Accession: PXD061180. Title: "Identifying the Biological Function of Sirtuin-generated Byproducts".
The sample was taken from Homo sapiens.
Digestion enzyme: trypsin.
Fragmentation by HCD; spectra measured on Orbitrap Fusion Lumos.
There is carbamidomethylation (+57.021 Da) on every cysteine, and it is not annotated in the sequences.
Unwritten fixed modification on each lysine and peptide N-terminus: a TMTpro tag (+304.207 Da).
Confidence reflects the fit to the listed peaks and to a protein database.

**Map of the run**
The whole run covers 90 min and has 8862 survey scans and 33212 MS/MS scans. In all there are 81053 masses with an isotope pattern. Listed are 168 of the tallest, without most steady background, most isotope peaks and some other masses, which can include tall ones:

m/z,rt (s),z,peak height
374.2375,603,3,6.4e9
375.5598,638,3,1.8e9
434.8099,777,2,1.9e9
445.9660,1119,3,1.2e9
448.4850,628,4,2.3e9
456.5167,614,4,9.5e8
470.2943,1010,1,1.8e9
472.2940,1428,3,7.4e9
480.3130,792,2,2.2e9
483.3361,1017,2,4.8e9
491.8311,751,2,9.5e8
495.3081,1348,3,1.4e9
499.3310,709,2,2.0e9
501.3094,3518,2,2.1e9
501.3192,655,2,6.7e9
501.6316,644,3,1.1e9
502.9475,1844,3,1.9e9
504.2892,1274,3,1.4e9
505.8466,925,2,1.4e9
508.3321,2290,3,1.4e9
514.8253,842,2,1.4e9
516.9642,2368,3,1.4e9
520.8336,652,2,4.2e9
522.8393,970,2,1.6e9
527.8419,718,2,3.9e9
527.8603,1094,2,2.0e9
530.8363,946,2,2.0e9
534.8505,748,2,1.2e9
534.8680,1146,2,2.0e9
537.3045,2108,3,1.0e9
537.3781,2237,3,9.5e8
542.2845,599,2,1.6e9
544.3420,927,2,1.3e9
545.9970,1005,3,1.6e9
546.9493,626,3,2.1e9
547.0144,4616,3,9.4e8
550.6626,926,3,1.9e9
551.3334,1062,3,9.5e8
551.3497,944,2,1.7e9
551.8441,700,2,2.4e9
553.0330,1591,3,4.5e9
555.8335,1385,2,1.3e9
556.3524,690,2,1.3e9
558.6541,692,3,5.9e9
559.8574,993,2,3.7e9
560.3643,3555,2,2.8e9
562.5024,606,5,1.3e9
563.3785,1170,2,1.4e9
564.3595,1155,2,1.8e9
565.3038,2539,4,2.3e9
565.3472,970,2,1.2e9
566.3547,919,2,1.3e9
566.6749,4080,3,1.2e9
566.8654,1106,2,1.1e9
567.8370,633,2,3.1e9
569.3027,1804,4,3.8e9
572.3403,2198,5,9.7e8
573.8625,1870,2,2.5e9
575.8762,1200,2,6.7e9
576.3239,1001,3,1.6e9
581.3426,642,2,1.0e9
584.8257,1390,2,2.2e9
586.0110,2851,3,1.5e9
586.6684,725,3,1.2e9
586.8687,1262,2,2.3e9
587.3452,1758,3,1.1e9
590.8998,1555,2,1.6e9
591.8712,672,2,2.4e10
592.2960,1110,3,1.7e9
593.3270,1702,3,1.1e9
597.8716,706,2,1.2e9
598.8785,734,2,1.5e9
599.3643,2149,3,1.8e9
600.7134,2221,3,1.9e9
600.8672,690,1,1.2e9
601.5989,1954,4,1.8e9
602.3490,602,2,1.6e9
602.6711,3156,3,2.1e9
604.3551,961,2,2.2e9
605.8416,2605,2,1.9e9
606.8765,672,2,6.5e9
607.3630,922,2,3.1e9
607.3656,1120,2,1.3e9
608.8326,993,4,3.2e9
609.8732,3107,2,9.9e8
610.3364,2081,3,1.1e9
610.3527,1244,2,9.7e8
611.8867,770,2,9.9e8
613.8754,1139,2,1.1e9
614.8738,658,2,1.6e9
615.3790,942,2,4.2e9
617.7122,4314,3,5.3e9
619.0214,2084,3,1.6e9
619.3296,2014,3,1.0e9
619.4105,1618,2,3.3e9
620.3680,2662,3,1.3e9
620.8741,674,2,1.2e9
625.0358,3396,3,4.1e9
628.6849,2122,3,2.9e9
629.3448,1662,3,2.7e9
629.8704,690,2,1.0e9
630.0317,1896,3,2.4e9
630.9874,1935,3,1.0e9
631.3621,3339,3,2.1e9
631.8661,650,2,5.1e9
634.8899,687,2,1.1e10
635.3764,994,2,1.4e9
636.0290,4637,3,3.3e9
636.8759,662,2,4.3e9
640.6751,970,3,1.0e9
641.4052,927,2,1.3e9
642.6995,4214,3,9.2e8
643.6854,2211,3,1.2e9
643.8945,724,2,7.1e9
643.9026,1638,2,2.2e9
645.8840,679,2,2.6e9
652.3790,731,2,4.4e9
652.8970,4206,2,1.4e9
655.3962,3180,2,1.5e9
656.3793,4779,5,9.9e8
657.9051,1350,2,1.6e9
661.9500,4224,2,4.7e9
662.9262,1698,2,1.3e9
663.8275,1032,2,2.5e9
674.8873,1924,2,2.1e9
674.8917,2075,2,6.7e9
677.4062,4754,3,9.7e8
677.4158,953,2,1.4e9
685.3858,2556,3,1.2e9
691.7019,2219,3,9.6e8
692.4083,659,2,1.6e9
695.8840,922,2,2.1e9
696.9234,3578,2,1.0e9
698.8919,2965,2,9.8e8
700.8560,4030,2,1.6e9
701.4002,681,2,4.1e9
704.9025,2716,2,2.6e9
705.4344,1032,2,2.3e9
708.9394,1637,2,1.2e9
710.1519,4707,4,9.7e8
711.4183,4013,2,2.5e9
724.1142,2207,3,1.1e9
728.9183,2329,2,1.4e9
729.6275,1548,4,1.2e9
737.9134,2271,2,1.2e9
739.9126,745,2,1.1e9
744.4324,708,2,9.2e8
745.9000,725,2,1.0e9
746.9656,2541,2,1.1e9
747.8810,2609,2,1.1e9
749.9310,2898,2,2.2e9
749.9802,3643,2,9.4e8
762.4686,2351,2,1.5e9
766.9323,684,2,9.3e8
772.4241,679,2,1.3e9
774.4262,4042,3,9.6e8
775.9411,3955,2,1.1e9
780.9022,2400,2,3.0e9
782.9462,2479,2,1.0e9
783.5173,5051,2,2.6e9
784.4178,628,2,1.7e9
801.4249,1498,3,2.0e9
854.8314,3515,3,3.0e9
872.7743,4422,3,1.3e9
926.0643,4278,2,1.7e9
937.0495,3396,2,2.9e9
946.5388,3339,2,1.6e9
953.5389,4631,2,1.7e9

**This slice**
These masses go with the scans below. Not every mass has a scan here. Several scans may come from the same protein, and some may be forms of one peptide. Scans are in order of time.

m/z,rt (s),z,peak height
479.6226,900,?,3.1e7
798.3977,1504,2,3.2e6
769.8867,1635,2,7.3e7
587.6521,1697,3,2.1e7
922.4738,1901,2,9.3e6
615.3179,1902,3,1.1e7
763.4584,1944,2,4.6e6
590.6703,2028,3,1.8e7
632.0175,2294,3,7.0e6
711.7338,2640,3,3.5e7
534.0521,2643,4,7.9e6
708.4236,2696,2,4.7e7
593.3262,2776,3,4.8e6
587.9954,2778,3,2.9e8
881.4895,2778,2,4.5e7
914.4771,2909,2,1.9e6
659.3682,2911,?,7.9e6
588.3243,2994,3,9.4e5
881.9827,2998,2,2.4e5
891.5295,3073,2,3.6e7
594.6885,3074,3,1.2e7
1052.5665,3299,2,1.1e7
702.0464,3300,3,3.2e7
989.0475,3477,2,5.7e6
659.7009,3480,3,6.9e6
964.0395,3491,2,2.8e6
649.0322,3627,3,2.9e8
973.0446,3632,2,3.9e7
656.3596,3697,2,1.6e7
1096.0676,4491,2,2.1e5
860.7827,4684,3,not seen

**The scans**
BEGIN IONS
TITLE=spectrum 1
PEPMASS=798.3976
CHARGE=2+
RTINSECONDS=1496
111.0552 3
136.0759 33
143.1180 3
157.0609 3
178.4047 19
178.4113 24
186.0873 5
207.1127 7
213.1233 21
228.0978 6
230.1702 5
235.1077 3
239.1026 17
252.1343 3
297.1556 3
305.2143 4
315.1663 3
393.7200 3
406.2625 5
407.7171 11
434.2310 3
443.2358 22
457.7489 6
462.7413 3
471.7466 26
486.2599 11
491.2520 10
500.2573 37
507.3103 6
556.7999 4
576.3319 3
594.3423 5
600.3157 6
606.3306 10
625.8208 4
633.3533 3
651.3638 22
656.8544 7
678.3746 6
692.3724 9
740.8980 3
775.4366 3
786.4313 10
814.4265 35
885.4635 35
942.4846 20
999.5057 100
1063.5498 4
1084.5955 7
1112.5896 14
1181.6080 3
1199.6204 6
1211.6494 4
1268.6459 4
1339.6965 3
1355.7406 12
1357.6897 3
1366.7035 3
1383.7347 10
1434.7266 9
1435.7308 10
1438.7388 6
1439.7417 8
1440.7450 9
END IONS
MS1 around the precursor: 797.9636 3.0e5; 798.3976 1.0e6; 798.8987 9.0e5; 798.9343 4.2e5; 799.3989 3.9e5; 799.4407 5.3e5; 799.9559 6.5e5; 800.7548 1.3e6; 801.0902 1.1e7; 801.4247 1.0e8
Interpretation: TTSGYAGGLSSAYG
Probability correct: 99%
Other contenders: -
Protein: Keratin, type II cytoskeletal 8 (KRT8, P05787) (or a close relative)
Fragment annotation:
| m/z | ion |
|---|---|
| 136.0759 | imm. Y |
| 186.0873 | internal-AGG |
| 207.1127 | internal-YA-CO |
| 235.1077 | internal-YA |
| 239.1026 | y2 |
| 305.2143 | whole tag |
| 315.1663 | internal-GGLS |
| 406.2625 | b1 |
| 507.3103 | b2 |
| 576.3319 | b3-H2O |
| 594.3423 | b3 |
| 633.3533 | b4-H2O |
| 651.3638 | b4 |
| 786.4313 | a5 |
| 814.4265 | b5 |
| 885.4635 | b6 |
| 942.4846 | b7 |
| 999.5057 | b8 |
| 1084.5955 | a9 |
| 1112.5896 | b9 |
| 1181.6080 | b10-H2O |
| 1199.6204 | b10 |
| 1268.6459 | b11-H2O |
| 1357.6897 | b12 |

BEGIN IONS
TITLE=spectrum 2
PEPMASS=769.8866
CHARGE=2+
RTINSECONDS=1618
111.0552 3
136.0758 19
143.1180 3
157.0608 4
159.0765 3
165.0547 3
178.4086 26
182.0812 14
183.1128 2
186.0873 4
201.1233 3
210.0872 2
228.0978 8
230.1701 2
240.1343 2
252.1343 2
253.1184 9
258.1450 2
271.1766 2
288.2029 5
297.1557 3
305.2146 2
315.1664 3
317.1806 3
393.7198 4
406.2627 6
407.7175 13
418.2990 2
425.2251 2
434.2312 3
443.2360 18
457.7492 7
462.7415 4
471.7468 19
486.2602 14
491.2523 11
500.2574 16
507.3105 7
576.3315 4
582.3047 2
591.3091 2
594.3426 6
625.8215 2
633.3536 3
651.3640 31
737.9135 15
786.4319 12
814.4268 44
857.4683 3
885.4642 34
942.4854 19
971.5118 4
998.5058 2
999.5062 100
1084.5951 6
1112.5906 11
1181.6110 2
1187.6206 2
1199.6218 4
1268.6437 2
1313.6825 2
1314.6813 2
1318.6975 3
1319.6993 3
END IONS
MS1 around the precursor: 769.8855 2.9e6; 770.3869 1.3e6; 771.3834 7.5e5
Compared with scan 1, this peptide measures about 57.02 Da lighter. Shared peaks include scan 1's b3, b4, b5, b6, b7, b8, b9 and b10. Moved by the same mass: scan 1's y2 to 182.0812 (y1 here).
Interpretation: TTSGYAGGLSSAY
Probability correct: 99%
Other contenders: -
Protein: Keratin, type II cytoskeletal 8 (KRT8, P05787) (or a close relative)
Fragment annotation:
| m/z | ion |
|---|---|
| 136.0758 | imm. Y |
| 159.0765 | internal-SA |
| 182.0812 | y1 |
| 183.1128 | internal-LS-H2O |
| 186.0873 | internal-AGG |
| 201.1233 | internal-LS |
| 240.1343 | internal-GLS-H2O |
| 253.1184 | y2 |
| 258.1450 | internal-GLS |
| 305.2146 | whole tag |
| 315.1664 | internal-GGLS |
| 406.2627 | b1 |
| 507.3105 | b2 |
| 576.3315 | b3-H2O |
| 594.3426 | b3 |
| 633.3536 | b4-H2O |
| 651.3640 | b4 |
| 786.4319 | a5 |
| 814.4268 | b5 |
| 857.4683 | a6 |
| 885.4642 | b6 |
| 942.4854 | b7 |
| 971.5118 | a8 |
| 999.5062 | b8 |
| 1084.5951 | a9 |
| 1112.5906 | b9 |
| 1181.6110 | b10-H2O |
| 1199.6218 | b10 |
| 1268.6437 | b11-H2O |

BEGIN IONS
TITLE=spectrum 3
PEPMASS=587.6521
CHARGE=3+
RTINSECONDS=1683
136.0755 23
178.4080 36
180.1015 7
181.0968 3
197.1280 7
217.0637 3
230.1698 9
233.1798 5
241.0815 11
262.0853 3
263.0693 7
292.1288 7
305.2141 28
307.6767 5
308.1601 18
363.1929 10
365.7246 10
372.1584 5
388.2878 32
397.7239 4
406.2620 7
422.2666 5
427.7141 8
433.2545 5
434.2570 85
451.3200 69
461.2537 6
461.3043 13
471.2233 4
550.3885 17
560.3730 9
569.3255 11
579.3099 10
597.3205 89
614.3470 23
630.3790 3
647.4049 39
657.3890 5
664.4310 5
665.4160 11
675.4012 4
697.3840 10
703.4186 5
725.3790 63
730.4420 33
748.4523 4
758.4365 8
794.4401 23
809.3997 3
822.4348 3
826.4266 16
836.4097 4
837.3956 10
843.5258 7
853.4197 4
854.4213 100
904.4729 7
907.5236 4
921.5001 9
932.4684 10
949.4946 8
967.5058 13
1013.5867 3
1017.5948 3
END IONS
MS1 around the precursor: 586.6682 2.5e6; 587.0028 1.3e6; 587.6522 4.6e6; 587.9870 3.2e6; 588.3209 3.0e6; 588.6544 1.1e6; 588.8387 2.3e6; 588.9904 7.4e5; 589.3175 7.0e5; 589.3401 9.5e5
Interpretation: EYQELM[Oxidation]N[Ammonia-loss]VK
Probability correct: 75%
Other contenders: -
Protein: Keratin, type II cytoskeletal 8 (KRT8, P05787) (or a close relative), if the peptide is right
Fragment annotation:
| m/z | ion |
|---|---|
| 136.0755 | imm. Y |
| 292.1288 | internal-YQ |
| 305.2141 | whole tag |
| 365.7246 | y4-CH4SO++ |
| 397.7239 | y4++ |
| 406.2620 | a1 |
| 434.2570 | b1 |
| 451.3200 | y1 |
| 550.3885 | y2 |
| 569.3255 | a2 |
| 579.3099 | b2-H2O |
| 597.3205 | b2 |
| 630.3790 | y3-NH3 |
| 647.4049 | y3 |
| 697.3840 | a3 |
| 725.3790 | b3 |
| 730.4420 | y4-CH4SO |
| 794.4401 | y4 |
| 826.4266 | a4 |
| 836.4097 | b4-H2O |
| 837.3956 | b4-NH3 |
| 843.5258 | y5-CH4SO |
| 854.4213 | b4 |
| 907.5236 | y5 |
| 949.4946 | b5-H2O |
| 967.5058 | b5 |

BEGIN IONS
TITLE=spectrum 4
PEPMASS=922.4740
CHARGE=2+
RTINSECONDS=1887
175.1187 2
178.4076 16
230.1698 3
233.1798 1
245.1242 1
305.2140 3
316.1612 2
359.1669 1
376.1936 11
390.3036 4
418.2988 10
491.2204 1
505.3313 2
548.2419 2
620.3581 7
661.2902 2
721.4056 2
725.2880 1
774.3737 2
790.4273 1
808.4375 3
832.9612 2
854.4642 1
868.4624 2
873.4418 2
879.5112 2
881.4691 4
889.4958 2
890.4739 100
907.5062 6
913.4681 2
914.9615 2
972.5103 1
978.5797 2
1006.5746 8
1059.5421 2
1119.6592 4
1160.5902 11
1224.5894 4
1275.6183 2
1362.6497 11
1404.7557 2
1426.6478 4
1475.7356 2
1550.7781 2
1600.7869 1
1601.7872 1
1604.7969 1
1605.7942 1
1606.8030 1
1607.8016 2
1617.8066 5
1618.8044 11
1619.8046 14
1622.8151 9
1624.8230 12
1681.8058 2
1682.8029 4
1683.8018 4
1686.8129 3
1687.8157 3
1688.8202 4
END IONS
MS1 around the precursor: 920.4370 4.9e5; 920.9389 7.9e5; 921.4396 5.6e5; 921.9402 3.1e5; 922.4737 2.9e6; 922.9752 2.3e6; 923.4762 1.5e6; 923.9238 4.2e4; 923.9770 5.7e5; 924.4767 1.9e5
Interpretation: ISDTSVVLSM[Oxidation]DNSR
Probability correct: 99%
Other contenders: -
Protein: Keratin, type II cytoskeletal 8 (KRT8, P05787) (or a close relative)
Fragment annotation:
| m/z | ion |
|---|---|
| 175.1187 | y1 |
| 245.1242 | y2-NH3 |
| 305.2140 | whole tag |
| 359.1669 | y3-NH3 |
| 376.1936 | y3 |
| 390.3036 | a1 |
| 418.2988 | b1 |
| 491.2204 | y4 |
| 505.3313 | b2 |
| 620.3581 | b3 |
| 661.2902 | y6-CH4SO |
| 721.4056 | b4 |
| 725.2880 | y6 |
| 774.3737 | y7-CH4SO |
| 790.4273 | b5-H2O |
| 808.4375 | b5 |
| 873.4418 | y8-CH4SO |
| 879.5112 | a6 |
| 889.4958 | b6-H2O |
| 890.4739 | p-CH4SO++ |
| 907.5062 | b6 |
| 913.4681 | p-H2O++ |
| 972.5103 | y9-CH4SO |
| 978.5797 | a7 |
| 1006.5746 | b7 |
| 1059.5421 | y10-CH4SO |
| 1119.6592 | b8 |
| 1160.5902 | y11-CH4SO |
| 1224.5894 | y11 |
| 1275.6183 | y12-CH4SO |
| 1362.6497 | y13-CH4SO |
| 1404.7557 | b11-CH4SO |
| 1426.6478 | y13 |

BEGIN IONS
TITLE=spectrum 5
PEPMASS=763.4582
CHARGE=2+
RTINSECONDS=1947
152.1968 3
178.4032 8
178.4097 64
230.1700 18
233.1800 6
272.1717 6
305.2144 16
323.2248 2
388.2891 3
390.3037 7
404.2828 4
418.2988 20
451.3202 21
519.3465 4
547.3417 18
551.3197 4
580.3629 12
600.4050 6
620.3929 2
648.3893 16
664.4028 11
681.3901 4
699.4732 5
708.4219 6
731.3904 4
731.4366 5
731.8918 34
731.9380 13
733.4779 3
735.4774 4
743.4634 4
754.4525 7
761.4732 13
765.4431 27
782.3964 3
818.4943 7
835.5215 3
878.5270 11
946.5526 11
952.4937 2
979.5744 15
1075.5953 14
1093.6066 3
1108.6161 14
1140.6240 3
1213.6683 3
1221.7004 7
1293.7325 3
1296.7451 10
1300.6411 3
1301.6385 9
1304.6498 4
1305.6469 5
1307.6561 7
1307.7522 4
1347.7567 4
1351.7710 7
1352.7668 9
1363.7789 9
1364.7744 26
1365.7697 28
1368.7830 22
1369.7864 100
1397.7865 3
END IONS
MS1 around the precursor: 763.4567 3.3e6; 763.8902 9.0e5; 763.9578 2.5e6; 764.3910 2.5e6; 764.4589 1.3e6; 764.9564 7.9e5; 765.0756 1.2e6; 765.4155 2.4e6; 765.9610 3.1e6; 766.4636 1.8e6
Interpretation: LETLGQEK
Probability correct: 99%
Other contenders: -
Protein: Keratin, type II cytoskeletal 8 (KRT8, P05787) (or a close relative)
Fragment annotation:
| m/z | ion |
|---|---|
| 305.2144 | whole tag |
| 390.3037 | a1 |
| 418.2988 | b1 |
| 451.3202 | y1 |
| 519.3465 | a2 |
| 547.3417 | b2 |
| 580.3629 | y2 |
| 620.3929 | a3 |
| 648.3893 | b3 |
| 708.4219 | y3 |
| 733.4779 | a4 |
| 743.4634 | b4-H2O |
| 754.4525 | p-H2O++ |
| 761.4732 | b4 |
| 765.4431 | y4 |
| 818.4943 | b5 |
| 878.5270 | y5 |
| 946.5526 | b6 |
| 979.5744 | y6 |
| 1075.5953 | b7 |
| 1108.6161 | y7 |

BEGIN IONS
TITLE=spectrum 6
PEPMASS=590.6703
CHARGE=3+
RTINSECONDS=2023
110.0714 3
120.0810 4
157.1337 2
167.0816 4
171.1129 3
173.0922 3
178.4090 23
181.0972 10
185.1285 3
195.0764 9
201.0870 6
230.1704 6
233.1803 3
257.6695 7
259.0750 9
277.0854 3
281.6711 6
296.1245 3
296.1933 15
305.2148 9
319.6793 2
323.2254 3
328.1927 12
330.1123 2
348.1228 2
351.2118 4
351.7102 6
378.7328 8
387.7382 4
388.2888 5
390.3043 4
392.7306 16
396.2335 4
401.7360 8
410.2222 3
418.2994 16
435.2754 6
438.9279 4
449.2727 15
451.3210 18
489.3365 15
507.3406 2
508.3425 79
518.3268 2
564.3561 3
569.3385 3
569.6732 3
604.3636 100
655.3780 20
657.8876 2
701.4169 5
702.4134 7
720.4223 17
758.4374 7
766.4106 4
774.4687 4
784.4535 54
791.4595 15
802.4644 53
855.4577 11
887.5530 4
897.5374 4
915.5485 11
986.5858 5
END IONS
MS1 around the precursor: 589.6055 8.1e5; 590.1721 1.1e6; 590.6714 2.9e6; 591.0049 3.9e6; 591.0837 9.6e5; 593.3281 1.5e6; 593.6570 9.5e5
Interpretation: IADPTLAEM[Oxidation]GK
Probability correct: 99%
Other contenders: -
Protein: Pyridoxal-dependent decarboxylase domain-containing protein 1 (PDXDC1, Q6P996) (or a close relative)
Fragment annotation:
| m/z | ion |
|---|---|
| 157.1337 | internal-LA-CO |
| 173.0922 | internal-AE-CO |
| 185.1285 | internal-LA |
| 201.0870 | internal-AE |
| 259.0750 | internal-EM[Oxidation]-H2O |
| 277.0854 | internal-EM[Oxidation] |
| 296.1933 | y3-CH4SO++ |
| 305.2148 | whole tag |
| 319.6793 | y3-NH3++ |
| 328.1927 | y3++ |
| 330.1123 | internal-AEM[Oxidation]-H2O |
| 348.1228 | internal-AEM[Oxidation] |
| 390.3043 | a1 |
| 418.2994 | b1 |
| 451.3210 | y1 |
| 489.3365 | b2 |
| 508.3425 | y2 |
| 569.3385 | p-CH4SO+++ |
| 569.6732 | p-CH4SO+++ iso1 |
| 604.3636 | b3 |
| 655.3780 | y3 |
| 701.4169 | b4 |
| 720.4223 | y4-CH4SO |
| 766.4106 | y4-H2O |
| 774.4687 | a5 |
| 784.4535 | b5-H2O |
| 791.4595 | y5-CH4SO |
| 802.4644 | b5 |
| 855.4577 | y5 |
| 887.5530 | a6 |
| 897.5374 | b6-H2O |
| 915.5485 | b6 |
| 986.5858 | b7 |

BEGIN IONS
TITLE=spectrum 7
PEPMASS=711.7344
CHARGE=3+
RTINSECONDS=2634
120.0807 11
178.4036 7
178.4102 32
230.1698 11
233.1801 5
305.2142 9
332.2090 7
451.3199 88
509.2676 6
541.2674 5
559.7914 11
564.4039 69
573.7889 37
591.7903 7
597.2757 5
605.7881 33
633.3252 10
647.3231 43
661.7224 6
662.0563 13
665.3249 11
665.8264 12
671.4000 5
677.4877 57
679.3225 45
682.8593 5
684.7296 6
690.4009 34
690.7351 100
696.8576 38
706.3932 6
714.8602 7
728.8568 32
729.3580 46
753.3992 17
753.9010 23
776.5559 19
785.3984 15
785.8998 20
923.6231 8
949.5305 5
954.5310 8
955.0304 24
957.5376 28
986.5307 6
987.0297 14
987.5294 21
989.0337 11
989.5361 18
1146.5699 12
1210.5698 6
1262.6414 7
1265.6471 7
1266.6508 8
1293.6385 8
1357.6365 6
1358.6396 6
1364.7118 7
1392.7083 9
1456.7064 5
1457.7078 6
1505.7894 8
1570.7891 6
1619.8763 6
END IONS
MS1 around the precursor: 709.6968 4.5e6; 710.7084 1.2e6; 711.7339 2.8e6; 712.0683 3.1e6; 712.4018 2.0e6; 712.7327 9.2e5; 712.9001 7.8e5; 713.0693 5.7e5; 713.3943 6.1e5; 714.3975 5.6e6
Interpretation: RTEM[Oxidation]ENEFVLIK
Probability correct: 99%
Other contenders: -
Protein: Keratin, type II cytoskeletal 8 (KRT8, P05787) (or a close relative)
Fragment annotation:
| m/z | ion |
|---|---|
| 120.0807 | imm. F |
| 305.2142 | whole tag |
| 451.3199 | y1 |
| 541.2674 | b6++ |
| 564.4039 | y2 |
| 597.2757 | b7-NH3++ |
| 605.7881 | b7++ |
| 677.4877 | y3 |
| 679.3225 | b8++ |
| 690.4009 | p-CH4SO+++ |
| 728.8568 | b9++ |
| 729.3580 | b9++ iso1 |
| 776.5559 | y4 |
| 785.3984 | b10++ |
| 785.8998 | b10++ iso1 |
| 923.6231 | y5 |
| 1146.5699 | b7-CH4SO |
| 1210.5698 | b7 |
| 1293.6385 | b8-CH4SO |
| 1357.6365 | b8 |
| 1358.6396 | b8 iso1 |
| 1392.7083 | b9-CH4SO |
| 1456.7064 | b9 |
| 1457.7078 | b9 iso1 |
| 1505.7894 | b10-CH4SO |

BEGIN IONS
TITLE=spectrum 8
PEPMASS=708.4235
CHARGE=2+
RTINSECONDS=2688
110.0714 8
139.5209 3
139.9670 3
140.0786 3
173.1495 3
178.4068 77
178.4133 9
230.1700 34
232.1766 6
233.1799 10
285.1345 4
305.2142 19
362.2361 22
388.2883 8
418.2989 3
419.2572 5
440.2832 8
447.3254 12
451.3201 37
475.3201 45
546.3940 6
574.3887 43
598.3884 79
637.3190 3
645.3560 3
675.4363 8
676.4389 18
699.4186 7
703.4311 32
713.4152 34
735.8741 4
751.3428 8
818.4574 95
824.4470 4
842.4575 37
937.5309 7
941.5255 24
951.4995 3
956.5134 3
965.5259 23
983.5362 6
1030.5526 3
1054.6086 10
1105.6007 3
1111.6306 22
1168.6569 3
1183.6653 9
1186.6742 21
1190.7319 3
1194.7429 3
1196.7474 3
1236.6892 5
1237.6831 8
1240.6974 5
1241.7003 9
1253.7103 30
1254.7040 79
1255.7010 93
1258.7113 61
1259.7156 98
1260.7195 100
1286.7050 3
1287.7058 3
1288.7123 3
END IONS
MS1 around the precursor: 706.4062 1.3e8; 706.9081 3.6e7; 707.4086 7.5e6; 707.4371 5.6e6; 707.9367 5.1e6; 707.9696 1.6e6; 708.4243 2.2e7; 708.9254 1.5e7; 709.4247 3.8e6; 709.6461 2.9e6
Interpretation: GLVEDFK
Probability correct: 99%
Other contenders: -
Protein: Keratin, type II cytoskeletal 8 (KRT8, P05787) (or a close relative)
Fragment annotation:
| m/z | ion |
|---|---|
| 305.2142 | whole tag |
| 362.2361 | b1 |
| 447.3254 | a2 |
| 451.3201 | y1 |
| 475.3201 | b2 |
| 546.3940 | a3 |
| 574.3887 | b3 |
| 598.3884 | y2 |
| 675.4363 | a4 |
| 699.4186 | p-H2O++ |
| 703.4311 | b4 |
| 713.4152 | y3 |
| 818.4574 | b5 |
| 824.4470 | y4-H2O |
| 842.4575 | y4 |
| 937.5309 | a6 |
| 941.5255 | y5 |
| 965.5259 | b6 |
| 1054.6086 | y6 |

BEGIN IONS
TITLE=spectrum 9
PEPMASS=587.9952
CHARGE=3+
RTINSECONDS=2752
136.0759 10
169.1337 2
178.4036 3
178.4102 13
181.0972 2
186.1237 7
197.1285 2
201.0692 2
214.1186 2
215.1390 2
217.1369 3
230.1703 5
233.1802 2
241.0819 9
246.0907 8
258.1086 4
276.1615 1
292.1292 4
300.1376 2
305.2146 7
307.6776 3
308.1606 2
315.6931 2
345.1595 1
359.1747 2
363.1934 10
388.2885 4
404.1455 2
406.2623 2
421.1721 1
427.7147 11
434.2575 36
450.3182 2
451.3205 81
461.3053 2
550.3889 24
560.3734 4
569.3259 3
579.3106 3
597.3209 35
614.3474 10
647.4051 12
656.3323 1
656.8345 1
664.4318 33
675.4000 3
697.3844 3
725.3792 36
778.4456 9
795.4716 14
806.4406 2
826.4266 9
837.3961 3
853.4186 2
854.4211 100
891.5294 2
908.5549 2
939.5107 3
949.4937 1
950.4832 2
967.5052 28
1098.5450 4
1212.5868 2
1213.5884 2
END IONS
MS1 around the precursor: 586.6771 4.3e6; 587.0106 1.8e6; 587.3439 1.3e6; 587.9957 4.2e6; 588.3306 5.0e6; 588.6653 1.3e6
Interpretation: EYQELMNVK
Probability correct: 99%
Other contenders: -
Protein: Keratin, type II cytoskeletal 8 (KRT8, P05787) (or a close relative)
Fragment annotation:
| m/z | ion |
|---|---|
| 136.0759 | imm. Y |
| 186.1237 | internal-NV-CO |
| 214.1186 | internal-NV |
| 246.0907 | internal-MN |
| 258.1086 | internal-QE |
| 292.1292 | internal-YQ |
| 305.2146 | whole tag |
| 345.1595 | internal-MNV |
| 359.1747 | internal-LMN |
| 406.2623 | a1 |
| 421.1721 | internal-YQE |
| 434.2575 | b1 |
| 451.3205 | y1 |
| 550.3889 | y2 |
| 569.3259 | a2 |
| 579.3106 | b2-H2O |
| 597.3209 | b2 |
| 647.4051 | y3-NH3 |
| 664.4318 | y3 |
| 697.3844 | a3 |
| 725.3792 | b3 |
| 778.4456 | y4-NH3 |
| 795.4716 | y4 |
| 826.4266 | a4 |
| 837.3961 | b4-NH3 |
| 854.4211 | b4 |
| 891.5294 | y5-NH3 |
| 908.5549 | y5 |
| 939.5107 | a5 |
| 949.4937 | b5-H2O |
| 950.4832 | b5-NH3 |
| 967.5052 | b5 |
| 1098.5450 | b6 |
| 1212.5868 | b7 |
| 1213.5884 | b7 iso1 |

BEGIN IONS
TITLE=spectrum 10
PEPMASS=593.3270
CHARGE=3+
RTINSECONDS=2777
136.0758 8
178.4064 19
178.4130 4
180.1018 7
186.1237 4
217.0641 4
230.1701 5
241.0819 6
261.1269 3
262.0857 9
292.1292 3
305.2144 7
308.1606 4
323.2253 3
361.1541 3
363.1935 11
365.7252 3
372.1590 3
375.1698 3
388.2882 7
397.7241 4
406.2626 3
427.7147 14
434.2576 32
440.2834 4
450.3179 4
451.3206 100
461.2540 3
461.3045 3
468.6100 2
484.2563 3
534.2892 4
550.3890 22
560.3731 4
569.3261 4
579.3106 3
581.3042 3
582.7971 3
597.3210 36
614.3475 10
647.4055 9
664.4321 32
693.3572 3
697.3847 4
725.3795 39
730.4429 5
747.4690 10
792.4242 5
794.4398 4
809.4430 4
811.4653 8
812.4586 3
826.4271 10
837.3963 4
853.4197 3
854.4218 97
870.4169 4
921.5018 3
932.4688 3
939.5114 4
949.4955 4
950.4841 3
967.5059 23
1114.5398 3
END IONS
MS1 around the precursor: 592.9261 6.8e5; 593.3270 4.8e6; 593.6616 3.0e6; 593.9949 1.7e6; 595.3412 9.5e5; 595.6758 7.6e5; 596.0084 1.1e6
Against scan 9, the neutral mass is about 16.00 Da heavier. Recurring here: scan 9's b1, b2, b3, b4, b5, y1, y2 and y3. Moved by the same mass: that scan's b6 to 1114.5398, y4 to 811.4653.
Interpretation: EYQELM[Oxidation]NVK
Probability correct: 99%
Other contenders: -
Protein: Keratin, type II cytoskeletal 8 (KRT8, P05787) (or a close relative)
Fragment annotation:
| m/z | ion |
|---|---|
| 136.0758 | imm. Y |
| 261.1269 | internal-LM[Oxidation] |
| 262.0857 | internal-M[Oxidation]N |
| 292.1292 | internal-YQ |
| 305.2144 | whole tag |
| 361.1541 | internal-M[Oxidation]NV |
| 375.1698 | internal-LM[Oxidation]N |
| 397.7241 | y4-NH3++ |
| 406.2626 | a1 |
| 434.2576 | b1 |
| 451.3206 | y1 |
| 550.3890 | y2 |
| 569.3261 | a2 |
| 579.3106 | b2-H2O |
| 597.3210 | b2 |
| 647.4055 | y3-NH3 |
| 664.4321 | y3 |
| 697.3847 | a3 |
| 725.3795 | b3 |
| 747.4690 | y4-CH4SO |
| 794.4398 | y4-NH3 |
| 811.4653 | y4 |
| 826.4271 | a4 |
| 837.3963 | b4-NH3 |
| 854.4218 | b4 |
| 939.5114 | a5 |
| 949.4955 | b5-H2O |
| 950.4841 | b5-NH3 |
| 967.5059 | b5 |
| 1114.5398 | b6 |

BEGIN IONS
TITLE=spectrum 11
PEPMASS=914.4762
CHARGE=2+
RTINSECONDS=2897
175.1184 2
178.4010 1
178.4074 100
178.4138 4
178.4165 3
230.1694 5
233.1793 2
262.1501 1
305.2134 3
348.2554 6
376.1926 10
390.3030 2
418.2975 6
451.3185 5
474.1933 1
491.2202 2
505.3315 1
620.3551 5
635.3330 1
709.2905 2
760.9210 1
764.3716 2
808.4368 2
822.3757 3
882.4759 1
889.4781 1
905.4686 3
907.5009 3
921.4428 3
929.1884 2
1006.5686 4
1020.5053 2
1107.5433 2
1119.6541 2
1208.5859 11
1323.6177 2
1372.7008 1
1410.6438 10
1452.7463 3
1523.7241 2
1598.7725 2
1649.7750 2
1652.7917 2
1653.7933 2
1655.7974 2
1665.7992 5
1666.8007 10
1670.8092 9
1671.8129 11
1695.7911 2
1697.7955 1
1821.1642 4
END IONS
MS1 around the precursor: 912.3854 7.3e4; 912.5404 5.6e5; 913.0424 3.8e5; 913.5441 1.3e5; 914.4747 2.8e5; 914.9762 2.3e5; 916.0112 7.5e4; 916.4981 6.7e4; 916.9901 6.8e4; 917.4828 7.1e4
Compared with scan 4, this peptide measures about 16.00 Da lighter. Shared peaks include that scan's b3, b5, b6, b7, b8, y1, y3 and y4. Moved by the same mass: scan 4's y6 to 709.2905, y11 to 1208.5859, y13 to 1410.6438.
Interpretation: ISDTSVVLSMDNSR
Probability correct: 99%
Other contenders: -
Protein: Keratin, type II cytoskeletal 8 (KRT8, P05787) (or a close relative)
Fragment annotation:
| m/z | ion |
|---|---|
| 175.1184 | y1 |
| 262.1501 | y2 |
| 305.2134 | whole tag |
| 376.1926 | y3 |
| 390.3030 | a1 |
| 418.2975 | b1 |
| 474.1933 | y4-NH3 |
| 491.2202 | y4 |
| 505.3315 | b2 |
| 620.3551 | b3 |
| 709.2905 | y6 |
| 808.4368 | b5 |
| 822.3757 | y7 |
| 905.4686 | p-H2O++ |
| 907.5009 | b6 |
| 921.4428 | y8 |
| 1006.5686 | b7 |
| 1020.5053 | y9 |
| 1107.5433 | y10 |
| 1119.6541 | b8 |
| 1208.5859 | y11 |
| 1323.6177 | y12 |
| 1410.6438 | y13 |
| 1452.7463 | b11 |

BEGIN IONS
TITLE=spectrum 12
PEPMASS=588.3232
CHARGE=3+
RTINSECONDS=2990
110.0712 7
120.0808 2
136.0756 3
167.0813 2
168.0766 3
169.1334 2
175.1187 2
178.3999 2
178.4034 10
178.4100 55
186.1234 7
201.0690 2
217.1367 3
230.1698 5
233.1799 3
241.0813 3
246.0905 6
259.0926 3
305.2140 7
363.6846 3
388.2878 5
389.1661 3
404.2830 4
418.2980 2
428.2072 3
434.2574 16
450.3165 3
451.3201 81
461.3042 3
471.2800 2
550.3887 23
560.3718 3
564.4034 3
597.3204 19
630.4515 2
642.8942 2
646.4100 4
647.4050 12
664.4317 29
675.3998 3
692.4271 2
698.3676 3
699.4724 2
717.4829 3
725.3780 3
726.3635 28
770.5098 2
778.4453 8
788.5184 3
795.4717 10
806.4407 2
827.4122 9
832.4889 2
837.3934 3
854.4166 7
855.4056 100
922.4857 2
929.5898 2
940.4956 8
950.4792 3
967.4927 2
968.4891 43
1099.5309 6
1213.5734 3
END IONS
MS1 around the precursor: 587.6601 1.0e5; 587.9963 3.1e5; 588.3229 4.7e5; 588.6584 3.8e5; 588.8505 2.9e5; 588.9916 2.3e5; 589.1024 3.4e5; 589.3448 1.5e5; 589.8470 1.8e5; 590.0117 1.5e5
Against scan 9, this peptide measures about 0.98 Da heavier. Shared peaks include that scan's b1, b2, y1, y2, y3 and y4. Shifted by that mass: scan 9's b3 to 726.3635, b4 to 855.4056, b5 to 968.4891, b6 to 1099.5309, b7 to 1213.5734.
Interpretation: EYQ[Deamidated]ELMNVK
Probability correct: 99%
Other contenders: -
Protein: Keratin, type II cytoskeletal 8 (KRT8, P05787) (or a close relative)
Fragment annotation:
| m/z | ion |
|---|---|
| 136.0756 | imm. Y |
| 241.0813 | internal-Q[Deamidated]E-H2O |
| 246.0905 | internal-MN |
| 259.0926 | internal-Q[Deamidated]E |
| 305.2140 | whole tag |
| 434.2574 | b1 |
| 451.3201 | y1 |
| 550.3887 | y2 |
| 597.3204 | b2 |
| 647.4050 | y3-NH3 |
| 664.4317 | y3 |
| 698.3676 | a3 |
| 726.3635 | b3 |
| 778.4453 | y4-NH3 |
| 795.4717 | y4 |
| 827.4122 | a4 |
| 837.3934 | b4-H2O |
| 855.4056 | b4 |
| 940.4956 | a5 |
| 950.4792 | b5-H2O |
| 968.4891 | b5 |
| 1099.5309 | b6 |
| 1213.5734 | b7 |

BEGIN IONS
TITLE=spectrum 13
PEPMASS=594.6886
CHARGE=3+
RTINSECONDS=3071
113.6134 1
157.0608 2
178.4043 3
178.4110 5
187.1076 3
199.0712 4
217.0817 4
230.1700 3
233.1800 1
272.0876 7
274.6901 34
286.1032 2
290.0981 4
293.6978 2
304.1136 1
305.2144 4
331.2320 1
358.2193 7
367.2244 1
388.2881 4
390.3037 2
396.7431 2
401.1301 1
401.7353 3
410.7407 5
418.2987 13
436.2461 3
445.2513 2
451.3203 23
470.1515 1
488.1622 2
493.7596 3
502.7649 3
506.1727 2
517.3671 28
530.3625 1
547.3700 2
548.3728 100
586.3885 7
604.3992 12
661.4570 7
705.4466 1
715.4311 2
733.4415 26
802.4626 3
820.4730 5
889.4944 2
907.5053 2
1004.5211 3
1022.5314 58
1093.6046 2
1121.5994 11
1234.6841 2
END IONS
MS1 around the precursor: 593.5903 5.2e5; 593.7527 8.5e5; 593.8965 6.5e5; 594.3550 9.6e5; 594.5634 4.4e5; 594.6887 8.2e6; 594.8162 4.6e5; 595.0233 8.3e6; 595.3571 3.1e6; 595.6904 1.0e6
Interpretation: LVSESSDVLPK
Probability correct: 99%
Other contenders: -
Protein: Keratin, type II cytoskeletal 8 (KRT8, P05787) (or a close relative)
Fragment annotation:
| m/z | ion |
|---|---|
| 187.1076 | internal-VS |
| 199.0712 | internal-SE-H2O |
| 217.0817 | internal-SE |
| 272.0876 | internal-SSD-H2O |
| 274.6901 | y2++ |
| 286.1032 | internal-SES-H2O |
| 290.0981 | internal-SSD |
| 304.1136 | internal-SES |
| 305.2144 | whole tag |
| 331.2320 | y3++ |
| 390.3037 | a1 |
| 418.2987 | b1 |
| 451.3203 | y1 |
| 517.3671 | b2 |
| 530.3625 | y2-H2O |
| 548.3728 | y2 |
| 586.3885 | b3-H2O |
| 604.3992 | b3 |
| 661.4570 | y3 |
| 705.4466 | a4 |
| 715.4311 | b4-H2O |
| 733.4415 | b4 |
| 802.4626 | b5-H2O |
| 820.4730 | b5 |
| 889.4944 | b6-H2O |
| 907.5053 | b6 |
| 1004.5211 | b7-H2O |
| 1022.5314 | b7 |
| 1093.6046 | a8 |
| 1121.5994 | b8 |
| 1234.6841 | b9 |

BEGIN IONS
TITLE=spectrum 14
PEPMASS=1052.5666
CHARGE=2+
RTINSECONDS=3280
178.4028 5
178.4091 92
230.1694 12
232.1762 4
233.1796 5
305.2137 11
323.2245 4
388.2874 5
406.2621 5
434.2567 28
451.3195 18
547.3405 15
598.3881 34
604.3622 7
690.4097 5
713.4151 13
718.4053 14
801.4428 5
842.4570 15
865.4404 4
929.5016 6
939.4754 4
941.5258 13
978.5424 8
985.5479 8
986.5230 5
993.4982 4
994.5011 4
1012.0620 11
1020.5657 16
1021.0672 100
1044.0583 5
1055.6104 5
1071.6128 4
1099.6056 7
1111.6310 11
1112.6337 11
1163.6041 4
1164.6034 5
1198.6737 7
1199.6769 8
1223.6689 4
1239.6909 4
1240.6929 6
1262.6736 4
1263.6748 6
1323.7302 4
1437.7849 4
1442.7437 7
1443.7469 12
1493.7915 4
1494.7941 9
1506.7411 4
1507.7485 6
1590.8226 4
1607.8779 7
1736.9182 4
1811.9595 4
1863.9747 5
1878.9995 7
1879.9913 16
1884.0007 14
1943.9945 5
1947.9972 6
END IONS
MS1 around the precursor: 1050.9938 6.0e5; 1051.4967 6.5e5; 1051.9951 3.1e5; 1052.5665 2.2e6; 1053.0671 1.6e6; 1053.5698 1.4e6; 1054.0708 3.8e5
Relative to scan 8, the neutral mass is about 688.29 Da heavier. The peaks in common include scan 8's y1, y2, y3, y4 and y5. Shifted by that mass: scan 8's b2 to 1163.6041 (b8 here), b3 to 1262.6736 (b9 here), b5 to 1506.7411 (b11 here).
Interpretation: ELGNM[Oxidation]QGLVEDFK
Probability correct: 99%
Other contenders: -
Protein: Keratin, type II cytoskeletal 8 (KRT8, P05787) (or a close relative)
Fragment annotation:
| m/z | ion |
|---|---|
| 305.2137 | whole tag |
| 406.2621 | a1 |
| 434.2567 | b1 |
| 451.3195 | y1 |
| 547.3405 | b2 |
| 598.3881 | y2 |
| 604.3622 | b3 |
| 690.4097 | a4 |
| 713.4151 | y3 |
| 718.4053 | b4 |
| 801.4428 | b5-CH4SO |
| 842.4570 | y4 |
| 865.4404 | b5 |
| 929.5016 | b6-CH4SO |
| 941.5258 | y5 |
| 986.5230 | b7-CH4SO |
| 993.4982 | b6 |
| 994.5011 | b6 iso1 |
| 1020.5657 | p-CH4SO++ |
| 1044.0583 | p-NH3++ |
| 1099.6056 | b8-CH4SO |
| 1111.6310 | y7 |
| 1112.6337 | y7 iso1 |
| 1163.6041 | b8 |
| 1164.6034 | b8 iso1 |
| 1198.6737 | b9-CH4SO |
| 1199.6769 | b9-CH4SO iso1 |
| 1239.6909 | y8 |
| 1262.6736 | b9 |
| 1263.6748 | b9 iso1 |
| 1442.7437 | b11-CH4SO |
| 1443.7469 | b11-CH4SO iso1 |
| 1493.7915 | y11-CH4SO |
| 1506.7411 | b11 |
| 1507.7485 | b11 iso1 |

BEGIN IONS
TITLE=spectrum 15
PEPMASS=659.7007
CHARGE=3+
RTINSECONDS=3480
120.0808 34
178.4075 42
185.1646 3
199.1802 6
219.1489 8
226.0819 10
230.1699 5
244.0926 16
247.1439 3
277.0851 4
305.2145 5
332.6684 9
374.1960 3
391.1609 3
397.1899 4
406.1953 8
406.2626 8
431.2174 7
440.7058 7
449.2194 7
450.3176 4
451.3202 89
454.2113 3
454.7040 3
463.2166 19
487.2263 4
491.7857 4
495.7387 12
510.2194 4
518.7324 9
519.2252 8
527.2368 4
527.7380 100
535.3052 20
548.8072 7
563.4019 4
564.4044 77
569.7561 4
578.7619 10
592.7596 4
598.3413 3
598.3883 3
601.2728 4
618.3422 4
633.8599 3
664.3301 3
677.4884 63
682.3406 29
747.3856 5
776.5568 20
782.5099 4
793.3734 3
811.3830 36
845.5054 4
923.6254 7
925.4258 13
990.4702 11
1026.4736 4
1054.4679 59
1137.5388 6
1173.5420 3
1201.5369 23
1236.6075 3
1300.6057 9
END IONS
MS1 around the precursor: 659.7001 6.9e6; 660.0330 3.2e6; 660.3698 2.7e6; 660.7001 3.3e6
Relative to scan 7, this peptide measures about 156.10 Da lighter. The peaks in common include that scan's y1, y2, y3, y4 and y5. Moved by the same mass: that scan's b7 to 1054.4679 (b6 here), b8 to 1201.5369 (b7 here), b9 to 1300.6057 (b8 here).
Interpretation: TEM[Oxidation]ENEFVLIK
Probability correct: 99%
Other contenders: -
Protein: Keratin, type II cytoskeletal 8 (KRT8, P05787) (or a close relative)
Fragment annotation:
| m/z | ion |
|---|---|
| 120.0808 | imm. F |
| 219.1489 | internal-FV-CO |
| 226.0819 | internal-EN-H2O |
| 244.0926 | internal-EN |
| 247.1439 | internal-FV |
| 277.0851 | internal-EM[Oxidation] |
| 305.2145 | whole tag |
| 391.1609 | internal-NEF |
| 406.2626 | b1 |
| 451.3202 | y1 |
| 535.3052 | b2 |
| 564.4044 | y2 |
| 618.3422 | b3-CH4SO |
| 664.3301 | b3-H2O |
| 677.4884 | y3 |
| 682.3406 | b3 |
| 747.3856 | b4-CH4SO |
| 776.5568 | y4 |
| 793.3734 | b4-H2O |
| 811.3830 | b4 |
| 923.6254 | y5 |
| 925.4258 | b5 |
| 990.4702 | b6-CH4SO |
| 1026.4736 | a6 |
| 1054.4679 | b6 |
| 1137.5388 | b7-CH4SO |
| 1173.5420 | a7 |
| 1201.5369 | b7 |
| 1236.6075 | b8-CH4SO |
| 1300.6057 | b8 |

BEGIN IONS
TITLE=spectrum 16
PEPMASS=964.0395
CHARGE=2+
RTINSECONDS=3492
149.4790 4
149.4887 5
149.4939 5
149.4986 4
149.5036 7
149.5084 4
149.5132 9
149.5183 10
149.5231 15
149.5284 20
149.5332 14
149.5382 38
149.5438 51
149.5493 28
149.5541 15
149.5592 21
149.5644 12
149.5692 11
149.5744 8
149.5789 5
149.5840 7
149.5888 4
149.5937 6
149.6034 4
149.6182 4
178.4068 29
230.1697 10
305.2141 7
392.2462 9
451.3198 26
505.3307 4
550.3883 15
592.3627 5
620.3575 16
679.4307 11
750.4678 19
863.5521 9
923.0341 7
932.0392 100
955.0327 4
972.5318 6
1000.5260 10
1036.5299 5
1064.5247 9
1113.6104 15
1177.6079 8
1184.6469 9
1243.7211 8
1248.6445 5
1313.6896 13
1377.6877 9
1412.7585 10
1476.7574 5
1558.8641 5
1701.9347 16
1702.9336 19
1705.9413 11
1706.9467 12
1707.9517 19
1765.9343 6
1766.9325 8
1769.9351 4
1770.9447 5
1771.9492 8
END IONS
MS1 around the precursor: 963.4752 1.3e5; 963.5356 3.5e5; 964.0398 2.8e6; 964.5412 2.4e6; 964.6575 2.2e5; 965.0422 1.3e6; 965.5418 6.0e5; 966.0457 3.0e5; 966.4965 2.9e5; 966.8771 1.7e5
Interpretation: SLDM[Oxidation]D[Dehydrated]SIIAEVK
Probability correct: 55%
Other contenders: SLDM[Oxidation]DS[Dehydrated]IIAEVK (35%)
Protein: Keratin, type II cytoskeletal 8 (KRT8, P05787) (or a close relative)
Fragment annotation for the leading candidate:
| m/z | ion |
|---|---|
| 305.2141 | whole tag |
| 392.2462 | b1 |
| 451.3198 | y1 |
| 505.3307 | b2 |
| 550.3883 | y2 |
| 592.3627 | a3 |
| 620.3575 | b3 |
| 679.4307 | y3 |
| 750.4678 | y4 |
| 863.5521 | y5 |
| 932.0392 | p-CH4SO++ |
| 955.0327 | p-H2O++ |
| 1000.5260 | b7-CH4SO |
| 1036.5299 | a7 |
| 1064.5247 | b7 |
| 1113.6104 | b8-CH4SO |
| 1177.6079 | b8 |
| 1184.6469 | b9-CH4SO |
| 1243.7211 | y9-CH4SO |
| 1248.6445 | b9 |
| 1313.6896 | b10-CH4SO |
| 1377.6877 | b10 |
| 1412.7585 | b11-CH4SO |
| 1476.7574 | b11 |

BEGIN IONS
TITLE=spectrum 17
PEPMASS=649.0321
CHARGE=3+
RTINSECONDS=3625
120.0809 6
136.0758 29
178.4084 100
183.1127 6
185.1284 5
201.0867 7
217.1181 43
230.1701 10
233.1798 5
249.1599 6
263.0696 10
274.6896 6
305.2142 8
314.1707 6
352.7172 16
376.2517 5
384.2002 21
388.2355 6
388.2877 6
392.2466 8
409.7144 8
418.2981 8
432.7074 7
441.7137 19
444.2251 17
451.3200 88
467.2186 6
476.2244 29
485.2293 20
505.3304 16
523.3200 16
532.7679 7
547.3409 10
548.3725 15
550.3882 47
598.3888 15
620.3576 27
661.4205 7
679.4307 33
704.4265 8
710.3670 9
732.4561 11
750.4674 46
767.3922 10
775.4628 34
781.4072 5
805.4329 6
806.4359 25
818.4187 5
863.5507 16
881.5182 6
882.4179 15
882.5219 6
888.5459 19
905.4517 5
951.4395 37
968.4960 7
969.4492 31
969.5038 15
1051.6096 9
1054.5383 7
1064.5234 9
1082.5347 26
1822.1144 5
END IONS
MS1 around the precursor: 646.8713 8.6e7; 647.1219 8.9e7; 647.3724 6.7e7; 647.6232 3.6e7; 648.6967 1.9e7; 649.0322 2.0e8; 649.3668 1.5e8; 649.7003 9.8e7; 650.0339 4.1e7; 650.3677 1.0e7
Interpretation: SLDM[Oxidation]DSIIAEVK
Probability correct: 99%
Other contenders: -
Protein: Keratin, type II cytoskeletal 8 (KRT8, P05787) (or a close relative)
Fragment annotation:
| m/z | ion |
|---|---|
| 305.2142 | whole tag |
| 314.1707 | internal-IAE |
| 392.2466 | b1 |
| 451.3200 | y1 |
| 505.3304 | b2 |
| 550.3882 | y2 |
| 620.3576 | b3 |
| 661.4205 | y3-H2O |
| 679.4307 | y3 |
| 732.4561 | y4-H2O |
| 750.4674 | y4 |
| 767.3922 | b4 |
| 818.4187 | b5-CH4SO |
| 863.5507 | y5 |
| 882.4179 | b5 |
| 905.4517 | b6-CH4SO |
| 951.4395 | b6-H2O |
| 969.4492 | b6 |
| 1054.5383 | a7 |
| 1064.5234 | b7-H2O |
| 1082.5347 | b7 |

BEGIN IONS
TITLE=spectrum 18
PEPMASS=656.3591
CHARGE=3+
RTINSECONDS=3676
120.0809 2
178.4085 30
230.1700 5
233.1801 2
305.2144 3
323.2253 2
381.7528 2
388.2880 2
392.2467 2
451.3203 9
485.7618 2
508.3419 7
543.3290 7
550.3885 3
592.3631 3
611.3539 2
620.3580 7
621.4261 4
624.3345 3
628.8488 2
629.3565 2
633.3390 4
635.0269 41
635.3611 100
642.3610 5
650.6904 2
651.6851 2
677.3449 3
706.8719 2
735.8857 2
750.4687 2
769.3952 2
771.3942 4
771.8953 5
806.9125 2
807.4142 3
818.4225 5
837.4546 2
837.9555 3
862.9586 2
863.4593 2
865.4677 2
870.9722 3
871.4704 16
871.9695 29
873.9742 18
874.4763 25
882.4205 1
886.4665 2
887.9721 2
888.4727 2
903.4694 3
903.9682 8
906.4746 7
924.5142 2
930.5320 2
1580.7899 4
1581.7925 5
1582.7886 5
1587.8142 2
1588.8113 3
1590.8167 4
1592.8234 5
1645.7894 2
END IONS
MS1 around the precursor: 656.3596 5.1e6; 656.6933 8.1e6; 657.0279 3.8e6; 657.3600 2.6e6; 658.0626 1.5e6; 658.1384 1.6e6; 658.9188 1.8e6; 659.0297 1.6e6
Interpretation: SLDM[Oxidation]DSIIAEVK, carrying a sodium ion in place of a proton (+21.982 Da) at an undetermined site
Probability correct: 30%
Other contenders: -
Protein: Keratin, type II cytoskeletal 8 (KRT8, P05787) (or a close relative), if the peptide is right
Fragment annotation:
| m/z | ion |
|---|---|
| 305.2144 | whole tag |
| 392.2467 | b1 |
| 451.3203 | y1 |
| 543.3290 | y7++ |
| 550.3885 | y2 |
| 592.3631 | a3 |
| 620.3580 | b3 |
| 635.0269 | p-CH4SO+++ |
| 650.6904 | p-NH3+++ |
| 818.4225 | b5-CH4SO |
| 882.4205 | b5 |

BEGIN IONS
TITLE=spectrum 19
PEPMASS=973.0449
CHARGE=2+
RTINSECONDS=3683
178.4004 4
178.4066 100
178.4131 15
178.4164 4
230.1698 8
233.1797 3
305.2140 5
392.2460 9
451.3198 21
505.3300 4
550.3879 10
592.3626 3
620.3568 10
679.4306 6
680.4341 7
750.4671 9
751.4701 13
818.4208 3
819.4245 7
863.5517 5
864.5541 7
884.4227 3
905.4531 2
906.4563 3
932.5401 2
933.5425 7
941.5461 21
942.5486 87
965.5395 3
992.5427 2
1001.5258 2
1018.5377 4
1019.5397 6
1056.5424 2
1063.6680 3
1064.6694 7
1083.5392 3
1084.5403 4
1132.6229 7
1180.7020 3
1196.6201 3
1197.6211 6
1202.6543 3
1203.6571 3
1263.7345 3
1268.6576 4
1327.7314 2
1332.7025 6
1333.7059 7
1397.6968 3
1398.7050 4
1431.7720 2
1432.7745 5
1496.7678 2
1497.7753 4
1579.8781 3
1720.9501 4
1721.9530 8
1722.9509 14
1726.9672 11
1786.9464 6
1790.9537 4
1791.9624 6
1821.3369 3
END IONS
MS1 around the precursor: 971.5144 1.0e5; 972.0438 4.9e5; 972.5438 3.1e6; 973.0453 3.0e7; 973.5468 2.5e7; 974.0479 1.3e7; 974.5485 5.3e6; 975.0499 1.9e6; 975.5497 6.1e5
The same neutral mass as scan 17, at another charge. Shared peaks include that scan's b1, b2, b3, y1, y2, y3, y4 and y5.
Interpretation: SLDM[Oxidation]DSIIAEVK
Probability correct: 90%
Other contenders: -
Protein: Keratin, type II cytoskeletal 8 (KRT8, P05787) (or a close relative)
Fragment annotation:
| m/z | ion |
|---|---|
| 305.2140 | whole tag |
| 392.2460 | b1 |
| 451.3198 | y1 |
| 505.3300 | b2 |
| 550.3879 | y2 |
| 592.3626 | a3 |
| 620.3568 | b3 |
| 679.4306 | y3 |
| 750.4671 | y4 |
| 818.4208 | b5-CH4SO |
| 863.5517 | y5 |
| 905.4531 | b6-CH4SO |
| 1018.5377 | b7-CH4SO |
| 1063.6680 | y7 |
| 1202.6543 | b9-CH4SO |
| 1203.6571 | b9-CH4SO iso1 |

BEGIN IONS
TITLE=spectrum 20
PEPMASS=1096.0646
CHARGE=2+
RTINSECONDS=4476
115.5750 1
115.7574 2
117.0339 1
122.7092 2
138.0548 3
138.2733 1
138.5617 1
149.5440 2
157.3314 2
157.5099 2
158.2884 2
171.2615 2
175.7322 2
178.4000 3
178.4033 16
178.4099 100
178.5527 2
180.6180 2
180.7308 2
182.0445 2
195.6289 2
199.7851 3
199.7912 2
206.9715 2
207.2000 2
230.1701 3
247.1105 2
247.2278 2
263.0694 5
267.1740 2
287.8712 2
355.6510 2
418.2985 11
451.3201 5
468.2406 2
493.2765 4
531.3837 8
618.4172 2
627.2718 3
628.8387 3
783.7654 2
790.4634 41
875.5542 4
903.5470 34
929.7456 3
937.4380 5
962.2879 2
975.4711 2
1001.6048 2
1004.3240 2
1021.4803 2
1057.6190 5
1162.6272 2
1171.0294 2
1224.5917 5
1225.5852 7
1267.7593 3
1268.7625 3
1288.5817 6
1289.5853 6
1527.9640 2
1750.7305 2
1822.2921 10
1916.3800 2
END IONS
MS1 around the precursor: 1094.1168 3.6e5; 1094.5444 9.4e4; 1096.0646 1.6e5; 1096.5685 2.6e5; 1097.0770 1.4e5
Interpretation: LISGDIPGPLQGSGQDM[Oxidation]VS
Probability correct: 80%
Other contenders: -
Protein: Pyridoxal-dependent decarboxylase domain-containing protein 1 (PDXDC1, Q6P996), if the peptide is right
Fragment annotation:
| m/z | ion |
|---|---|
| 418.2985 | b1 |
| 493.2765 | internal-PGPLQ |
| 531.3837 | b2 |
| 618.4172 | b3 |
| 790.4634 | b5 |
| 875.5542 | a6 |
| 903.5470 | b6 |
| 1057.6190 | b8 |
| 1224.5917 | y13-CH4SO |
| 1225.5852 | y13-CH4SO iso1 |
| 1267.7593 | b10 |
| 1268.7625 | b10 iso1 |
| 1288.5817 | y13 |
| 1289.5853 | y13 iso1 |

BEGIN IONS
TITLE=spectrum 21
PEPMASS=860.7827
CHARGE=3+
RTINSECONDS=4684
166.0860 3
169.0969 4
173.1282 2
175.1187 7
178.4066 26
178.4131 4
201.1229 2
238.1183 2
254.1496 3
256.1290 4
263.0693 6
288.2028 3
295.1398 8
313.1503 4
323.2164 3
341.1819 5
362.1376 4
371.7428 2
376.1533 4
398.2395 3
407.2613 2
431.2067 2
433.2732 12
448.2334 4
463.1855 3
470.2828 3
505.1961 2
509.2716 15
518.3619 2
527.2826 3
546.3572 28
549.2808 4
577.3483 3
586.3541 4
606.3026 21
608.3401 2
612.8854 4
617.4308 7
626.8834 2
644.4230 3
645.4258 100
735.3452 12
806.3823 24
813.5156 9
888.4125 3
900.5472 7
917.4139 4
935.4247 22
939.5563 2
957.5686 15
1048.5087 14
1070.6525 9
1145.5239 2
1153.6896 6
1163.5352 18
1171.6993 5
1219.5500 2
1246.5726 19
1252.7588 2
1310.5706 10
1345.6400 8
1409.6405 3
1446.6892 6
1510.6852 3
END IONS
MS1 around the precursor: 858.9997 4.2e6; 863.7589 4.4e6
Interpretation: QLVPASGLTVM[Oxidation]DLEAEGTCLR
Probability correct: 99%
Other contenders: -
Protein: Pyridoxal-dependent decarboxylase domain-containing protein 1 (PDXDC1, Q6P996) (or a close relative)
Fragment annotation:
| m/z | ion |
|---|---|
| 169.0969 | internal-PA |
| 173.1282 | internal-TV-CO |
| 175.1187 | y1 |
| 201.1229 | internal-TV |
| 238.1183 | internal-PAS-H2O |
| 256.1290 | internal-PAS |
| 263.0693 | internal-M[Oxidation]D |
| 288.2028 | y2 |
| 295.1398 | y5-NH3++ |
| 313.1503 | internal-PASG |
| 362.1376 | internal-VM[Oxidation]D |
| 376.1533 | internal-M[Oxidation]DL |
| 431.2067 | y3-NH3 |
| 433.2732 | b1 |
| 448.2334 | y3 |
| 463.1855 | internal-TVM[Oxidation]D |
| 505.1961 | internal-M[Oxidation]DLE |
| 518.3619 | a2 |
| 527.2826 | internal-PASGLT |
| 546.3572 | b2 |
| 549.2808 | y4 |
| 606.3026 | y5 |
| 617.4308 | a3 |
| 645.4258 | b3 |
| 735.3452 | y6 |
| 806.3823 | y7 |
| 813.5156 | b5 |
| 900.5472 | b6 |
| 917.4139 | y8-H2O |
| 935.4247 | y8 |
| 939.5563 | b7-H2O |
| 957.5686 | b7 |
| 1048.5087 | y9 |
| 1070.6525 | b8 |
| 1145.5239 | y10-H2O |
| 1153.6896 | b9-H2O |
| 1163.5352 | y10 |
| 1171.6993 | b9 |
| 1246.5726 | y11-CH4SO |
| 1252.7588 | b10-H2O |
| 1310.5706 | y11 |
| 1345.6400 | y12-CH4SO |
| 1409.6405 | y12 |
| 1446.6892 | y13-CH4SO |
| 1510.6852 | y13 |

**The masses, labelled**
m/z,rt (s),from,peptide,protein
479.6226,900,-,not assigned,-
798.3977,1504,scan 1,TTSGYAGGLSSAYG,KRT8 (or a close relative)
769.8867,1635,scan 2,TTSGYAGGLSSAY,KRT8 (or a close relative)
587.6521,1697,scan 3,EYQELM[Oxidation]N[Ammonia-loss]VK (uncertain),"KRT8 (or a close relative), if the peptide is right"
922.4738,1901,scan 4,ISDTSVVLSM[Oxidation]DNSR,KRT8 (or a close relative)
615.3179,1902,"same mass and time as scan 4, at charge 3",ISDTSVVLSM[Oxidation]DNSR,KRT8 (or a close relative)
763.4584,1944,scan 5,LETLGQEK,KRT8 (or a close relative)
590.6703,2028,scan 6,IADPTLAEM[Oxidation]GK,PDXDC1 (or a close relative)
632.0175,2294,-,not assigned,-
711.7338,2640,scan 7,RTEM[Oxidation]ENEFVLIK,KRT8 (or a close relative)
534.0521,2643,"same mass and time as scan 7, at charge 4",RTEM[Oxidation]ENEFVLIK,KRT8 (or a close relative)
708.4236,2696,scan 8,GLVEDFK,KRT8 (or a close relative)
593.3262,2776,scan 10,EYQELM[Oxidation]NVK,KRT8 (or a close relative)
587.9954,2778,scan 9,EYQELMNVK,KRT8 (or a close relative)
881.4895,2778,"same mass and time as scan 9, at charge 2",EYQELMNVK,KRT8 (or a close relative)
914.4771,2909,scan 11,ISDTSVVLSMDNSR,KRT8 (or a close relative)
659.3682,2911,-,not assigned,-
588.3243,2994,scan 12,EYQ[Deamidated]ELMNVK,KRT8 (or a close relative)
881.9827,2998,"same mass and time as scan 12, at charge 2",EYQ[Deamidated]ELMNVK,KRT8 (or a close relative)
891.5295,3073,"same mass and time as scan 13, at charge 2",LVSESSDVLPK,KRT8 (or a close relative)
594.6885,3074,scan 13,LVSESSDVLPK,KRT8 (or a close relative)
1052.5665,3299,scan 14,ELGNM[Oxidation]QGLVEDFK,KRT8 (or a close relative)
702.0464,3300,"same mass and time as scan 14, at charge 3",ELGNM[Oxidation]QGLVEDFK,KRT8 (or a close relative)
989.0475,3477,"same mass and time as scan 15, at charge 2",TEM[Oxidation]ENEFVLIK,KRT8 (or a close relative)
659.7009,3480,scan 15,TEM[Oxidation]ENEFVLIK,KRT8 (or a close relative)
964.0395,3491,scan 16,SLDM[Oxidation]D[Dehydrated]SIIAEVK (site uncertain),KRT8 (or a close relative)
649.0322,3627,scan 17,SLDM[Oxidation]DSIIAEVK,KRT8 (or a close relative)
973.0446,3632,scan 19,SLDM[Oxidation]DSIIAEVK,KRT8 (or a close relative)
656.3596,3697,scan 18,SLDM[Oxidation]DSIIAEVK with a sodium ion in place of a proton (+21.982 Da); the site is not settled (only a guess),"KRT8 (or a close relative), if the peptide is right"
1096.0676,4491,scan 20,LISGDIPGPLQGSGQDM[Oxidation]VS (uncertain),"PDXDC1, if the peptide is right"
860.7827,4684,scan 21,QLVPASGLTVM[Oxidation]DLEAEGTCLR,PDXDC1 (or a close relative)

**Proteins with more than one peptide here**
- Scans 1, 2, 4, 5, 7, 8, 9, 10, 11, 12, 13, 14, 15, 16, 17 and 19: 11 peptides of Keratin, type II cytoskeletal 8 (KRT8, P05787). These scans cover residues 151-158, 164-176, 186-197, 239-264, 373-381, 415-428 and 473-483 of its 483 residues. 2 of the peptides could also come from a close relative. Scans 3 and 18 may belong here too.
- Scans 6 and 21: 2 peptides of Pyridoxal-dependent decarboxylase domain-containing protein 1 (PDXDC1, Q6P996). These scans cover residues 8-18 and 438-458 of its 788 residues. Each could also come from a close relative. Scan 20 may belong here too.